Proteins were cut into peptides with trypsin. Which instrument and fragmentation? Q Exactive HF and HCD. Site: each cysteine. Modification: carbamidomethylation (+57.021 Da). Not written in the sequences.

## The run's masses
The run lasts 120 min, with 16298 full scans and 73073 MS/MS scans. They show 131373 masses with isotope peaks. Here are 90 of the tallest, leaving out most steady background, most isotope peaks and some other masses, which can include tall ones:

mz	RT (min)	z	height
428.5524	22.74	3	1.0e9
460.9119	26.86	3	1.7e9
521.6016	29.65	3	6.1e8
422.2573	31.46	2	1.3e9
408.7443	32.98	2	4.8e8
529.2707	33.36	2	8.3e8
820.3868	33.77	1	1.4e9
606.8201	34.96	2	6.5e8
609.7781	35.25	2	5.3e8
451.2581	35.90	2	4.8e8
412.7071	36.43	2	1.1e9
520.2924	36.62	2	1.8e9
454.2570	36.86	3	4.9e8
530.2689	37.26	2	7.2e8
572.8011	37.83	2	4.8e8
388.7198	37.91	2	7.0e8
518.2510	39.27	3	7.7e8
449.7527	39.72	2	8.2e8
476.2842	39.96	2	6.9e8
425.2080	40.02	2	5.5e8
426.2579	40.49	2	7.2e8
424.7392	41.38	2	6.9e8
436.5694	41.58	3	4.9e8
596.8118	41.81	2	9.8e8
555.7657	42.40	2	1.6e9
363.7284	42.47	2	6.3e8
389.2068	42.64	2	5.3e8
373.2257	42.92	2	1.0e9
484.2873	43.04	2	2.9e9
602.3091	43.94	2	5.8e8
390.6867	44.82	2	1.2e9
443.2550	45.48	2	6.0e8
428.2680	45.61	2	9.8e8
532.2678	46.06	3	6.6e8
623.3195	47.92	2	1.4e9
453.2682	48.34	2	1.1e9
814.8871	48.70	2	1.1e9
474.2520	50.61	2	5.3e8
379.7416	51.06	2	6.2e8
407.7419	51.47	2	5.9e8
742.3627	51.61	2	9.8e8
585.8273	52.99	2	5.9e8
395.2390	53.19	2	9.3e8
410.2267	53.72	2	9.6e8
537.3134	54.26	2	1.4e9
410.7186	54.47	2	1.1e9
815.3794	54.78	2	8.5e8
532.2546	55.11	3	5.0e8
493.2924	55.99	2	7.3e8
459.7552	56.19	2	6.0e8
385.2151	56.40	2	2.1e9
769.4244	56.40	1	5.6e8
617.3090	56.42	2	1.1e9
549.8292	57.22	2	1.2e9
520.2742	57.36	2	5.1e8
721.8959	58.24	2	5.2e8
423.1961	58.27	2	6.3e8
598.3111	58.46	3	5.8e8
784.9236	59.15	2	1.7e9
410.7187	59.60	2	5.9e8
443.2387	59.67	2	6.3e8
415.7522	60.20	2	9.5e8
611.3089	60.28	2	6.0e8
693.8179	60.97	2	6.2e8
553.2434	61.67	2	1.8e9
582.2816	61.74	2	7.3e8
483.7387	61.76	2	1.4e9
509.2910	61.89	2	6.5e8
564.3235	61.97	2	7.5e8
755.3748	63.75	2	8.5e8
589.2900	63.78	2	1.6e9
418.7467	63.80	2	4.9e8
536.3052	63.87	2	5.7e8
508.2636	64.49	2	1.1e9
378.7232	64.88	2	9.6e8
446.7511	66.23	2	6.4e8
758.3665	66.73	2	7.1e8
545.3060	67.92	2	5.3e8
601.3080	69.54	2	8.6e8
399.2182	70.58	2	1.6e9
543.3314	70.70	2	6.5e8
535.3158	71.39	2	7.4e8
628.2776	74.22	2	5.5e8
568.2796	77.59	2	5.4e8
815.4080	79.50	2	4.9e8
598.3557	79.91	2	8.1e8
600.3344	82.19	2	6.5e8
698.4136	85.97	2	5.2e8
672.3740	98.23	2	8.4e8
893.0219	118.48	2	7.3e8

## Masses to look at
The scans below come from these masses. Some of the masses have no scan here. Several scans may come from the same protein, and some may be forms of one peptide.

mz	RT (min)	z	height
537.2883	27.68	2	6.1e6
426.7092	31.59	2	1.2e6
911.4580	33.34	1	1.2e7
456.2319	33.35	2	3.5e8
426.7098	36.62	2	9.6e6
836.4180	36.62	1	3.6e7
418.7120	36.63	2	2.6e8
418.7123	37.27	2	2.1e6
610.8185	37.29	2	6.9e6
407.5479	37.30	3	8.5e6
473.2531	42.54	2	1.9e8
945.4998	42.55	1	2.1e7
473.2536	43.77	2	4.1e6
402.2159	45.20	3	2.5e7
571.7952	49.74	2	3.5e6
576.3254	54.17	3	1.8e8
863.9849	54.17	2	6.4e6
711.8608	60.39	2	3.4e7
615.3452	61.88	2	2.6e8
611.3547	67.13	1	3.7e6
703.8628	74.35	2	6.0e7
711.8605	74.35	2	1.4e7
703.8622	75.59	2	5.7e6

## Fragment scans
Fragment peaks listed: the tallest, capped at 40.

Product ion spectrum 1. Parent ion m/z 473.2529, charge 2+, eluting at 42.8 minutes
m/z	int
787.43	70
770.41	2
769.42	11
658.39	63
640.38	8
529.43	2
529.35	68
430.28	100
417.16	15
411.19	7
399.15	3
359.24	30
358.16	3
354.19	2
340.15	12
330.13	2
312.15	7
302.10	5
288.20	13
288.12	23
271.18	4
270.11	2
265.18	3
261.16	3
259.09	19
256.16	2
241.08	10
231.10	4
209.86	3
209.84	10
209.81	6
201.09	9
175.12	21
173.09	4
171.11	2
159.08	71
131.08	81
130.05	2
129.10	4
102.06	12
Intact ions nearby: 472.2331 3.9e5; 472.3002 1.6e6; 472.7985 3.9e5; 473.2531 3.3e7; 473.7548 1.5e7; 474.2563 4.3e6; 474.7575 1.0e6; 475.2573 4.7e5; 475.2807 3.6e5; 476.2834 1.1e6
Peptide matches:
1. SAEEVAALR (prob. 99%)
Source protein: Small ribosomal subunit protein uS5 (rpsE, A0A3Q8CWZ7, Liquorilactobacillus hordei)
Fragment matches: {"imm E": 102.06, "a2": 131.08, "b2": 159.08, "internal VA": 171.11, "internal AE-28": 173.09, "y1": 175.12, "internal AE": 201.09, "internal EE-28": 231.10, "internal EE-18": 241.08, "internal EE": 259.09, "y5^2": 265.18, "b3-18": 270.11, "y2-17": 271.18, "b3": 288.12, "y2": 288.20, "internal AEE": 330.13, "y3": 359.24, "b4-18": 399.15, "b4": 417.16, "y4": 430.28, "y5": 529.35, "y6-18": 640.38, "y6": 658.39, "y7-18": 769.42, "y7": 787.43}

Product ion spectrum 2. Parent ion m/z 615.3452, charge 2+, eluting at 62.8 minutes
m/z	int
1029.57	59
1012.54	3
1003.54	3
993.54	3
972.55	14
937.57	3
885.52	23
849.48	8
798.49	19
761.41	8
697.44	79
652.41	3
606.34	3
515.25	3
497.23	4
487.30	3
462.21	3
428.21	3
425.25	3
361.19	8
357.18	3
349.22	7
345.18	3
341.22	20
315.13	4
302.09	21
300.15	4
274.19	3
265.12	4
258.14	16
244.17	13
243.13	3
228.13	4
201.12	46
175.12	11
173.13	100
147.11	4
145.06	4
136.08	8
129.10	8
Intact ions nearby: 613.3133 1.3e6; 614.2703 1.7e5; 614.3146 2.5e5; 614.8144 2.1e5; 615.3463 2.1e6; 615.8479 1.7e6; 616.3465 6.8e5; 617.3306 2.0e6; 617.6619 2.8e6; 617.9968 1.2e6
Peptide matches:
1. SLGSSTPINVVR (prob. 99%)
Source protein: Small ribosomal subunit protein uS5 (rpsE, A0A3Q8CWZ7, Liquorilactobacillus hordei)
Fragment matches: {"internal GS": 145.06, "a2": 173.13, "y1": 175.12, "b2": 201.12, "internal IN": 228.13, "b3": 258.14, "y2": 274.19, "b4": 345.18, "y6^2": 349.22, "y4": 487.30, "b6-18": 515.25, "parent-18^2": 606.34, "y6": 697.44, "y7": 798.49, "y8": 885.52, "y9": 972.55, "y10-17": 1012.54, "y10": 1029.57}

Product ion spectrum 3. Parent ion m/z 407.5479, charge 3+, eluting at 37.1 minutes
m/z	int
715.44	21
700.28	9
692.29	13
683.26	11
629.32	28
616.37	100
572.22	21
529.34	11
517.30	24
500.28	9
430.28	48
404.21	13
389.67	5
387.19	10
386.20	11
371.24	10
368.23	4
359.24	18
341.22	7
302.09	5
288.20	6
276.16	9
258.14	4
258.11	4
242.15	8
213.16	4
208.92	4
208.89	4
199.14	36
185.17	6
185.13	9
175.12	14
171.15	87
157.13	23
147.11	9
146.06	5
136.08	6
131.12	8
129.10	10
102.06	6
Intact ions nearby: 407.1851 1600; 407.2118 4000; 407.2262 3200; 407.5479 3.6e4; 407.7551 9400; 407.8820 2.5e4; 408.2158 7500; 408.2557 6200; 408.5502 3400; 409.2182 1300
Compared with scan 1, this peptide measures about 275.13 Da heavier. Recurring here: that scan's y1, y2, y3, y4 and y5. Moved by the same mass: scan 1's b4 to 692.29 (b6 here).
Peptide matches:
1. M[+15.9949]KSAEEVAALR (prob. 99%)
Source protein: Small ribosomal subunit protein uS5 (rpsE, A0A3Q8CWZ7, Liquorilactobacillus hordei)
Fragment matches: {"imm E": 102.06, "y1": 175.12, "y2": 288.20, "y3": 359.24, "y4": 430.28, "y5": 529.34, "b6": 692.29}
Probable second peptide in the scan: VVVIQEK [z=2] - y1 147.11, b2 199.14, y3 404.21, y4 517.30, y5 616.37, y6 715.44

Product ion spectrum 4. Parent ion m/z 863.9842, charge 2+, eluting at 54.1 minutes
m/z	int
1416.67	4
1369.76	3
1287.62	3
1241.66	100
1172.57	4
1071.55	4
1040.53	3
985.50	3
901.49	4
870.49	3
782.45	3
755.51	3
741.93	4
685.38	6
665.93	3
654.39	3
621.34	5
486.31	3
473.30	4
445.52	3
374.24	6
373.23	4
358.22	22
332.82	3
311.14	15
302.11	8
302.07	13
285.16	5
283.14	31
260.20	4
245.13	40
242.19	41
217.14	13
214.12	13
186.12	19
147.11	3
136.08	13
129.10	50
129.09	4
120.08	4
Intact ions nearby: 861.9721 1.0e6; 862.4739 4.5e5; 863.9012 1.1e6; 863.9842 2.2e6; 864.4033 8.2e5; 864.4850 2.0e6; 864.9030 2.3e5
Peptide matches:
1. IMLKPATAGSGVAAGGAVR (prob. 90%)
Source protein: Small ribosomal subunit protein uS5 (rpsE, A0A3Q8CWZ7, Liquorilactobacillus hordei)
Fragment matches: {"a2": 217.14, "internal LK": 242.19, "b2": 245.13, "internal GGAV": 285.16, "b3": 358.22, "internal MLK": 373.23, "b4": 486.31, "y15^2": 621.34, "b6": 654.39, "y16^2": 685.38, "y17^2": 741.93, "y11": 901.49, "y15": 1241.66, "y16": 1369.76}

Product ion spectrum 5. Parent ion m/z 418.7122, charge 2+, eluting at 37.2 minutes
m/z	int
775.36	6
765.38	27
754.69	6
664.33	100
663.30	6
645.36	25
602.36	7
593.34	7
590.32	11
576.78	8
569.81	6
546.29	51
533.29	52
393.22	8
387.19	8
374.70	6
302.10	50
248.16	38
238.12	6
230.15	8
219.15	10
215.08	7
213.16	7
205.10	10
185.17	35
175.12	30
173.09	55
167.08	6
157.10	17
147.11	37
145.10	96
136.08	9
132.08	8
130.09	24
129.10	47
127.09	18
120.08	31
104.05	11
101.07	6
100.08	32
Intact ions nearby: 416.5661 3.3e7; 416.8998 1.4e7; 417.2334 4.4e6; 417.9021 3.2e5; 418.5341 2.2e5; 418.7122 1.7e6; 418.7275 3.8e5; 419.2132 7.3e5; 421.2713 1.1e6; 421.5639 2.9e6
Peptide matches:
1. ATMDGLTK (prob. 99%)
Source protein: Small ribosomal subunit protein uS5 (rpsE, A0A3Q8CWZ7, Liquorilactobacillus hordei)
Fragment matches: {"imm M": 104.05, "y1-18": 129.10, "y1-17": 130.09, "a2": 145.10, "y1": 147.11, "b2": 173.09, "y2-18": 230.15, "y2": 248.16, "internal DGLT": 387.19, "y5": 533.29, "y6": 664.33, "y7": 765.38}

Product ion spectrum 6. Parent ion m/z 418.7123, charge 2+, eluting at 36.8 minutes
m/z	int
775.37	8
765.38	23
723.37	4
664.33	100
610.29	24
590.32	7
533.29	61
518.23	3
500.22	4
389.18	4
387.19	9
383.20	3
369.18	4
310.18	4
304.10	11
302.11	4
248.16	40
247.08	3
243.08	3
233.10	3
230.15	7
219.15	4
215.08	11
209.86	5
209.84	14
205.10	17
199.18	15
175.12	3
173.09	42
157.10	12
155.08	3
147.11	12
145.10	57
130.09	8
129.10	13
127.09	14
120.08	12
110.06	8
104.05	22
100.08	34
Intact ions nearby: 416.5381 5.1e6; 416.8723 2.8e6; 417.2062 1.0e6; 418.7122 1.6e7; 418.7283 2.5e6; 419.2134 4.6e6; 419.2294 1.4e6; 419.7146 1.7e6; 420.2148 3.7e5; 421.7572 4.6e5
Same precursor as scan 5 and at about the same time. Recurring here: scan 5's b2, y1, y2, y5, y6 and y7.
Peptide matches:
1. ATMDGLTK (prob. 99%)
Source protein: Small ribosomal subunit protein uS5 (rpsE, A0A3Q8CWZ7, Liquorilactobacillus hordei)
Fragment matches: {"imm M": 104.05, "y1-18": 129.10, "y1-17": 130.09, "a2": 145.10, "y1": 147.11, "b2-18": 155.08, "b2": 173.09, "internal TM-28": 205.10, "internal TM-18": 215.08, "y2-18": 230.15, "internal TM": 233.10, "internal MD": 247.08, "y2": 248.16, "internal MDG": 304.10, "y7^2": 383.20, "internal DGLT": 387.19, "y5": 533.29, "y6": 664.33, "y7": 765.38}

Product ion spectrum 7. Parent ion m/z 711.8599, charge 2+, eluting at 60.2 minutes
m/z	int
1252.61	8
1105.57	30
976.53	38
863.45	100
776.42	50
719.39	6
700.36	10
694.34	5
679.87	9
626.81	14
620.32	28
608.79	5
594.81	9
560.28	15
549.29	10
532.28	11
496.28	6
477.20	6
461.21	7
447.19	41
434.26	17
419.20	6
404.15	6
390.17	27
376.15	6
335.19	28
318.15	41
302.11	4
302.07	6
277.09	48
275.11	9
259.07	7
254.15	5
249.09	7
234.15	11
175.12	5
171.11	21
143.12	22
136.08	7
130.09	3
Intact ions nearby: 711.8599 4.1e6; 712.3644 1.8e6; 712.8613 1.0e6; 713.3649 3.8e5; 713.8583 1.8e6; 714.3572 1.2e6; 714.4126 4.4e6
Peptide matches:
1. AVM[+15.9949]ELSGVADVTSK (prob. 99%)
Source protein: Small ribosomal subunit protein uS5 (rpsE, A0A3Q8CWZ7, Liquorilactobacillus hordei)
Fragment matches: {"y1-17": 130.09, "a2": 143.12, "b2": 171.11, "y2": 234.15, "internal M[+15.9949]E-28": 249.09, "b3-64": 254.15, "internal M[+15.9949]E-18": 259.07, "internal M[+15.9949]E": 277.09, "b3": 318.15, "y3": 335.19, "internal VM[+15.9949]E": 376.15, "internal M[+15.9949]EL": 390.17, "a4": 419.20, "y4": 434.26, "b4": 447.19, "internal M[+15.9949]ELS": 477.20, "b5-64": 496.28, "a5": 532.28, "y5": 549.29, "b5": 560.28, "y12-64^2": 594.81, "y6": 620.32, "y12^2": 626.81, "y7": 719.39, "y8": 776.42, "y9": 863.45, "y10": 976.53, "y11": 1105.57, "y12": 1252.61}

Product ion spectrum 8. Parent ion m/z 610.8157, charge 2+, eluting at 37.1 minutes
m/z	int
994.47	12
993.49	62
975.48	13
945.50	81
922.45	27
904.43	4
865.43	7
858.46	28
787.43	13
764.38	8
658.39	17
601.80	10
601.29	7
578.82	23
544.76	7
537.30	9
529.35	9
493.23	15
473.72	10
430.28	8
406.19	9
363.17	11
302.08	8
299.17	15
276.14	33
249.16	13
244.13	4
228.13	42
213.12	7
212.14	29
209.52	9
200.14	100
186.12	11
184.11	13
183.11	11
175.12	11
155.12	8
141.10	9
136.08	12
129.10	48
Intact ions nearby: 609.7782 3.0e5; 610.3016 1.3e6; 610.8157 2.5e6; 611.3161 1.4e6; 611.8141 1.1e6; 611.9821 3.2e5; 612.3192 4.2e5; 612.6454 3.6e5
The same neutral mass as scan 3, in a different charge state and at about the same time. Recurring here: that scan's y1, y4 and y5.
Peptide matches:
1. M[+15.9949]KSAEEVAALR (prob. 99%)
Source protein: Small ribosomal subunit protein uS5 (rpsE, A0A3Q8CWZ7, Liquorilactobacillus hordei)
Fragment matches: {"y1": 175.12, "b2-64": 212.14, "b2": 276.14, "b3-64": 299.17, "b3": 363.17, "y4": 430.28, "y5": 529.35, "y10^2": 537.30, "parent-64^2": 578.82, "y6": 658.39, "y7": 787.43, "y8": 858.46, "y9": 945.50}

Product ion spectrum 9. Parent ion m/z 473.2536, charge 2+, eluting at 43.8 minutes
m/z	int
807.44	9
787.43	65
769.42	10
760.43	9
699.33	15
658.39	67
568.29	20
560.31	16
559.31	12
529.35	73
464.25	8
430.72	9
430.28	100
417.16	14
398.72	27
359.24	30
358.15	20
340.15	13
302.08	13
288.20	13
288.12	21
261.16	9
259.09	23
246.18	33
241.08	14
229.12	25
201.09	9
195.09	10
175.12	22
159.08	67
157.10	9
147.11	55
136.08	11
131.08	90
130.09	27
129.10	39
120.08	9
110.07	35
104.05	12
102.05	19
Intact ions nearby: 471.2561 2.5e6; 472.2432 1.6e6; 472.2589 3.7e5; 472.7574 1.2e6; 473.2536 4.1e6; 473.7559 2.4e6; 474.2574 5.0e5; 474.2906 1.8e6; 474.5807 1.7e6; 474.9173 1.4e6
The same precursor as scan 1. The peaks in common include scan 1's b4, y1, y2, y3, y4, y5, y6 and y7.
Peptide matches:
1. SAEEVAALR (prob. 99%)
Source protein: Small ribosomal subunit protein uS5 (rpsE, A0A3Q8CWZ7, Liquorilactobacillus hordei)
Fragment matches: {"imm E": 102.05, "a2": 131.08, "b2": 159.08, "y1": 175.12, "internal AE": 201.09, "internal EV": 229.12, "internal EE-18": 241.08, "internal EE": 259.09, "b3": 288.12, "y2": 288.20, "y3": 359.24, "b4": 417.16, "y4": 430.28, "parent-18^2": 464.25, "y5": 529.35, "y6": 658.39, "y7-18": 769.42, "y7": 787.43}

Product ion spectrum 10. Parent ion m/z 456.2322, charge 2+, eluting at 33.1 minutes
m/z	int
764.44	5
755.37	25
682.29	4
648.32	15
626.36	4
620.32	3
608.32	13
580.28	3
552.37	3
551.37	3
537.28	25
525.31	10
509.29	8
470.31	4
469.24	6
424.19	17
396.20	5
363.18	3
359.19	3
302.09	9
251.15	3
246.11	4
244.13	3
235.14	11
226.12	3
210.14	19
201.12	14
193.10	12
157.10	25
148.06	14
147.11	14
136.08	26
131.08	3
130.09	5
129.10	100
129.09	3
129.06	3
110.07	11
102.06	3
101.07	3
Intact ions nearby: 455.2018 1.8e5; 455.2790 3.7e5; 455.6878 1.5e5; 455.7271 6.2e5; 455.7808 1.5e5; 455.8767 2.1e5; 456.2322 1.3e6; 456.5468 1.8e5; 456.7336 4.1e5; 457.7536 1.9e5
Peptide matches:
1. GVSAQHLAE (prob. 98%)
Source protein: Small ribosomal subunit protein uS5 (rpsE, A0A3Q8CWZ7, Liquorilactobacillus hordei)
Fragment matches: {"imm Q": 101.07, "imm E": 102.06, "imm H": 110.07, "a2": 129.10, "y1": 148.06, "b2": 157.10, "b3-18": 226.12, "b3": 244.13, "internal HL": 251.15, "internal SAQH": 424.19, "y4": 469.24, "b6": 580.28, "y7": 755.37}

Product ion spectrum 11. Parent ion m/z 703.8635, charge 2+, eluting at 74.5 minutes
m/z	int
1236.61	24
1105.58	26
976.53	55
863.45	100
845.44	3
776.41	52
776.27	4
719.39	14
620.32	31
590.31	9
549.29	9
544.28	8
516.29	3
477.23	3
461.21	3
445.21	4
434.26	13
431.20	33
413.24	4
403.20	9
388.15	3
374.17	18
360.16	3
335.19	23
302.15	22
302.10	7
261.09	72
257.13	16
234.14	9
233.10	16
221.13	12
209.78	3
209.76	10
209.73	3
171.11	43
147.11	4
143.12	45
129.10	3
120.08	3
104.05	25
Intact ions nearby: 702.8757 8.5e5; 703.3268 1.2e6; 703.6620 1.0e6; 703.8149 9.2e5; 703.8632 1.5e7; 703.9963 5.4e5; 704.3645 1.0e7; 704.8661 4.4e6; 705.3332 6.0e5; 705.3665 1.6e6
Against scan 7, the neutral mass is about 15.99 Da lighter. Recurring here: that scan's y4, y5, y6, y7, y8, y9, y10 and y11. Moved by the same mass: that scan's b3 to 302.15, b4 to 431.20, b5 to 544.28, y12 to 1236.61.
Peptide matches:
1. AVMELSGVADVTSK (prob. 99%)
Source protein: Small ribosomal subunit protein uS5 (rpsE, A0A3Q8CWZ7, Liquorilactobacillus hordei)
Fragment matches: {"imm M": 104.05, "y1-18": 129.10, "a2": 143.12, "y1": 147.11, "b2": 171.11, "internal ME-28": 233.10, "y2": 234.14, "internal ME": 261.09, "b3": 302.15, "y3": 335.19, "internal VME": 360.16, "internal MEL": 374.17, "a4": 403.20, "b4": 431.20, "y4": 434.26, "internal MELS": 461.21, "a5": 516.29, "b5": 544.28, "y5": 549.29, "y6": 620.32, "y7": 719.39, "y8": 776.41, "y9-18": 845.44, "y9": 863.45, "y10": 976.53, "y11": 1105.58, "y12": 1236.61}

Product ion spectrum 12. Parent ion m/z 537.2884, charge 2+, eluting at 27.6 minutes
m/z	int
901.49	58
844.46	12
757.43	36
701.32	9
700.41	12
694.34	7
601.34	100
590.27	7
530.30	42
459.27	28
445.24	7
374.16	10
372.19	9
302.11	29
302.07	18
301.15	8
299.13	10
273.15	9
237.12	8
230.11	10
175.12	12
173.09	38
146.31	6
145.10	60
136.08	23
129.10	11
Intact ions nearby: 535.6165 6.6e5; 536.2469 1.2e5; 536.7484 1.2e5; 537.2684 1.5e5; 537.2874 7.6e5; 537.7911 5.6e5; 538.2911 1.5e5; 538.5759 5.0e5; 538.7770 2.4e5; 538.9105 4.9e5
Peptide matches:
1. TAGSGVAAGGAVR (prob. 99%)
Source protein: Small ribosomal subunit protein uS5 (rpsE, A0A3Q8CWZ7, Liquorilactobacillus hordei)
Fragment matches: {"a2": 145.10, "b2": 173.09, "y1": 175.12, "b3": 230.11, "b4-18": 299.13, "internal GSGV": 301.15, "y5": 459.27, "y6": 530.30, "y7": 601.34, "y8": 700.41, "y9": 757.43, "y10": 844.46, "y11": 901.49}

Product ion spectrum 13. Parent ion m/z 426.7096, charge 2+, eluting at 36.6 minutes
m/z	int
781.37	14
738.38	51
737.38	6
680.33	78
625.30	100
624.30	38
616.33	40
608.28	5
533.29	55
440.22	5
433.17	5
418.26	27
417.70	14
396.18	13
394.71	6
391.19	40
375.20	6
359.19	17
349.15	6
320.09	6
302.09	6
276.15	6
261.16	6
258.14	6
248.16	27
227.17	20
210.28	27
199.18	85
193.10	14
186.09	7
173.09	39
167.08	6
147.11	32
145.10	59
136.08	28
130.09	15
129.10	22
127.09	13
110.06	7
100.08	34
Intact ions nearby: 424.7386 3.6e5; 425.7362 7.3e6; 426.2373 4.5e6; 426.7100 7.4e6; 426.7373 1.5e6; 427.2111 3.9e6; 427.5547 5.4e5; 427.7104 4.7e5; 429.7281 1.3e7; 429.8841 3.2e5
Against scan 6, this peptide measures about 15.99 Da heavier. Shared peaks include scan 6's b2, y1, y2 and y5. Moved by the same mass, divided by the ion's charge: scan 6's y6 to 680.33, y7 to 781.37, y7^2 to 391.19.
Peptide matches:
1. ATM[+15.9949]DGLTK (prob. 99%)
Source protein: Small ribosomal subunit protein uS5 (rpsE, A0A3Q8CWZ7, Liquorilactobacillus hordei)
Fragment matches: {"y1-18": 129.10, "y1-17": 130.09, "a2": 145.10, "y1": 147.11, "b2": 173.09, "y2": 248.16, "y5-18^2": 258.14, "internal M[+15.9949]DG": 320.09, "y7-64^2": 359.19, "y7^2": 391.19, "parent-64^2": 394.71, "parent-18^2": 417.70, "y4": 418.26, "y5": 533.29, "y6-64": 616.33, "y6": 680.33, "y7": 781.37}

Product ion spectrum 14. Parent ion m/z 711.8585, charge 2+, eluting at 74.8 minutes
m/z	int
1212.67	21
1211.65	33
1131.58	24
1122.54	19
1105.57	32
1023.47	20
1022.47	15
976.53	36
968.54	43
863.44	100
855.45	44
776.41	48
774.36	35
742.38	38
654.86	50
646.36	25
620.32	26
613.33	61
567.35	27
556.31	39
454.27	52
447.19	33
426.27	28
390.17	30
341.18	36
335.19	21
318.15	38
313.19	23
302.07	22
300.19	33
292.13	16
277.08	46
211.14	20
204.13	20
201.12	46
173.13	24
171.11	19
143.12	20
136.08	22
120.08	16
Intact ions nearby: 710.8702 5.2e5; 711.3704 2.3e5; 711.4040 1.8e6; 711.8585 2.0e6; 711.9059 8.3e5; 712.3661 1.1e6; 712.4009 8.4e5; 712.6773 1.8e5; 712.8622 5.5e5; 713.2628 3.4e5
The same precursor as scan 7, but 15 min later. The peaks in common include scan 7's b3, b4, y3, y6, y8, y9, y10 and y11.
Peptide matches:
1. AVM[+15.9949]ELSGVADVTSK (prob. 99%)
Source protein: Small ribosomal subunit protein uS5 (rpsE, A0A3Q8CWZ7, Liquorilactobacillus hordei)
Fragment matches: {"a2": 143.12, "b2": 171.11, "b3": 318.15, "y3": 335.19, "internal M[+15.9949]EL": 390.17, "b4": 447.19, "y6": 620.32, "y8": 776.41, "y9": 863.44, "y10": 976.53, "y11": 1105.57}
Probable second peptide in the scan: IPSGVLLEGPPGTGK [z=2] - y2 204.13, b2 211.14, b5 454.27, y6 556.31, b6 567.35, y7 613.33, y8 742.38, y9 855.45, y10 968.54

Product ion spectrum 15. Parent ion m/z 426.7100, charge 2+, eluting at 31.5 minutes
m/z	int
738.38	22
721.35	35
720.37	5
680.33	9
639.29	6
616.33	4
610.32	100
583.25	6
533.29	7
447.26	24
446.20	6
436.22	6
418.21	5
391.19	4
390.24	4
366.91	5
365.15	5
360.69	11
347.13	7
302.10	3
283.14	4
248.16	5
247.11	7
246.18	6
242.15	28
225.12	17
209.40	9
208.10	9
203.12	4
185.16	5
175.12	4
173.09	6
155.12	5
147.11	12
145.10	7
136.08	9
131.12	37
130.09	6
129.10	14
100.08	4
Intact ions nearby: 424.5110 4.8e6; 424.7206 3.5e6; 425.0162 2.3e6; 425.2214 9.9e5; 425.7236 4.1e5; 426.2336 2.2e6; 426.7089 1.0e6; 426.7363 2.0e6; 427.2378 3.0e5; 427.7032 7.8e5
The same precursor as scan 13, but 5 min earlier. Recurring here: that scan's b2, y1, y2, y5, y6 and y7^2.
Peptide matches:
1. ATM[+15.9949]DGLTK (prob. 90%)
Source protein: Small ribosomal subunit protein uS5 (rpsE, A0A3Q8CWZ7, Liquorilactobacillus hordei)
Fragment matches: {"y1-18": 129.10, "y1-17": 130.09, "a2": 145.10, "y1": 147.11, "b2": 173.09, "y2": 248.16, "y7^2": 391.19, "y5": 533.29, "y6-64": 616.33, "y6": 680.33}

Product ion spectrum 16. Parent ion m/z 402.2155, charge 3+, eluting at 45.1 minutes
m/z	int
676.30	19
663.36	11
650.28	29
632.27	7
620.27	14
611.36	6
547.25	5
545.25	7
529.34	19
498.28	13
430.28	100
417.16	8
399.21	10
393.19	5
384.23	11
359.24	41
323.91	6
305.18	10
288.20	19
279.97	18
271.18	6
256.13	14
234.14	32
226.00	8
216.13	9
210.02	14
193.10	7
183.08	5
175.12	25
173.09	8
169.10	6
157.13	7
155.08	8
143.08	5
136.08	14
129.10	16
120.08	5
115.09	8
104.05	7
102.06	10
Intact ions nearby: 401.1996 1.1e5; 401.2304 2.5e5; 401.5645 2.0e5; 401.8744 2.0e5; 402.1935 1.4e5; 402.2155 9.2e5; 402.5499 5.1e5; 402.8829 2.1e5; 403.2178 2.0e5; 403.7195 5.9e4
Relative to scan 8, this peptide measures about 15.99 Da lighter. Shared peaks include that scan's y1, y4 and y5.
Peptide matches:
1. MKSAEEVAALR (prob. 99%)
Source protein: Small ribosomal subunit protein uS5 (rpsE, A0A3Q8CWZ7, Liquorilactobacillus hordei)
Fragment matches: {"imm E": 102.06, "imm M": 104.05, "internal AA-28": 115.09, "internal AA": 143.08, "y1": 175.12, "internal KS": 216.13, "y2-17": 271.18, "y2": 288.20, "y3": 359.24, "internal SAEE": 417.16, "y4": 430.28, "y5": 529.34, "b5": 547.25, "b6": 676.30}

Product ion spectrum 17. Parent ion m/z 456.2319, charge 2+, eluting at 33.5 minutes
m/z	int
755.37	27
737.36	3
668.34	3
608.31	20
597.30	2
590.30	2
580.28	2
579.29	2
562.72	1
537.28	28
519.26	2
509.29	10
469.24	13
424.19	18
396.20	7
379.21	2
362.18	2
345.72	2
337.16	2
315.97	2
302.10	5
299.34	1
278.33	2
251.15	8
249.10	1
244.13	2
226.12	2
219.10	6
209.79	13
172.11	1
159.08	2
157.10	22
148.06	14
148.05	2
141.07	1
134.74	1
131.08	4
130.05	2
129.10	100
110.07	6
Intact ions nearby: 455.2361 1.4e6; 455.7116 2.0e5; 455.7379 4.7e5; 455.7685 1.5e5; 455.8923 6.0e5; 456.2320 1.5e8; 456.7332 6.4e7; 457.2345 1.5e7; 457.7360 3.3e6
The same precursor as scan 10 and at about the same time. Shared peaks include scan 10's b2, b3, b6, y1, y4 and y7.
Peptide matches:
1. GVSAQHLAE (prob. 99%)
Source protein: Small ribosomal subunit protein uS5 (rpsE, A0A3Q8CWZ7, Liquorilactobacillus hordei)
Fragment matches: {"imm H": 110.07, "a2": 129.10, "y1-18": 130.05, "internal SA-28": 131.08, "internal SA-18": 141.07, "y1": 148.06, "b2": 157.10, "internal SA": 159.08, "y2": 219.10, "b3-18": 226.12, "b3": 244.13, "internal HL": 251.15, "internal AQH": 337.16, "internal QHL": 379.21, "internal SAQH": 424.19, "y4": 469.24, "y5-18": 579.29, "b6": 580.28, "y5": 597.30, "y6": 668.34, "y7-18": 737.36, "y7": 755.37}

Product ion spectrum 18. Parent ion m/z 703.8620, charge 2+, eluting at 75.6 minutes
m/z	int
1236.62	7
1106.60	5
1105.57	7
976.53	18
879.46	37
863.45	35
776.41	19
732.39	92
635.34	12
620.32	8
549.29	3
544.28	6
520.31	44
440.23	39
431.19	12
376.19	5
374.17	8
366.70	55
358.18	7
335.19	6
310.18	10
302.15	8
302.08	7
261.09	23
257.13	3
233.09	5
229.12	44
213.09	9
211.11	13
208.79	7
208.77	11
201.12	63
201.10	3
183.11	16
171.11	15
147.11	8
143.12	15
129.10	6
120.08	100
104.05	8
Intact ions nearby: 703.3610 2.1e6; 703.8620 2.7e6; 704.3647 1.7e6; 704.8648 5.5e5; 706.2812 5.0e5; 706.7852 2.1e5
The same precursor as scan 11. Shared peaks include that scan's y3, y5, y6, y8, y9, y10, y11 and y12.
Peptide matches:
1. AVMELSGVADVTSK (prob. 99%)
Source protein: Small ribosomal subunit protein uS5 (rpsE, A0A3Q8CWZ7, Liquorilactobacillus hordei)
Fragment matches: {"imm M": 104.05, "y1-18": 129.10, "a2": 143.12, "y1": 147.11, "b2": 171.11, "b3": 302.15, "y3": 335.19, "internal MEL": 374.17, "b4": 431.19, "b5": 544.28, "y5": 549.29, "y6": 620.32, "y8": 776.41, "y9": 863.45, "y10": 976.53, "y11": 1105.57, "y12": 1236.62}

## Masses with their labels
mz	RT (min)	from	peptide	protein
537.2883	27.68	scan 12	TAGSGVAAGGAVR	rpsE
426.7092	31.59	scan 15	ATM[+15.9949]DGLTK	rpsE
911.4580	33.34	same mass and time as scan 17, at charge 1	GVSAQHLAE	rpsE
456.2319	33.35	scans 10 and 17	GVSAQHLAE	rpsE
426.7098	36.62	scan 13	ATM[+15.9949]DGLTK	rpsE
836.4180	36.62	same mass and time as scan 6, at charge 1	ATMDGLTK	rpsE
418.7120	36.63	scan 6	ATMDGLTK	rpsE
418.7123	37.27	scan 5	ATMDGLTK	rpsE
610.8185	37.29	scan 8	M[+15.9949]KSAEEVAALR	rpsE
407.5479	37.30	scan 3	M[+15.9949]KSAEEVAALR	rpsE
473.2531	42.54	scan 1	SAEEVAALR	rpsE
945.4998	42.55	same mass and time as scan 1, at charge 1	SAEEVAALR	rpsE
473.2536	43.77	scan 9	SAEEVAALR	rpsE
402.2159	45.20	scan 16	MKSAEEVAALR	rpsE
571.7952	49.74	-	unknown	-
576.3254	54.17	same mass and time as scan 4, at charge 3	IMLKPATAGSGVAAGGAVR	rpsE
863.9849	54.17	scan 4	IMLKPATAGSGVAAGGAVR	rpsE
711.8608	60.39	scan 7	AVM[+15.9949]ELSGVADVTSK	rpsE
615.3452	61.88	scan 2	SLGSSTPINVVR	rpsE
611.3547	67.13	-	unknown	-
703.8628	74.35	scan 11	AVMELSGVADVTSK	rpsE
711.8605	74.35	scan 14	AVM[+15.9949]ELSGVADVTSK	rpsE
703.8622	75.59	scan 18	AVMELSGVADVTSK	rpsE

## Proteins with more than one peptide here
- Scans 1, 2, 3, 4, 5, 6, 7, 8, 9, 10, 11, 12, 13, 14, 15, 16, 17 and 18: 8 peptides of Small ribosomal subunit protein uS5 (rpsE, A0A3Q8CWZ7, Liquorilactobacillus hordei). These scans cover residues 94-166 of its 166 residues.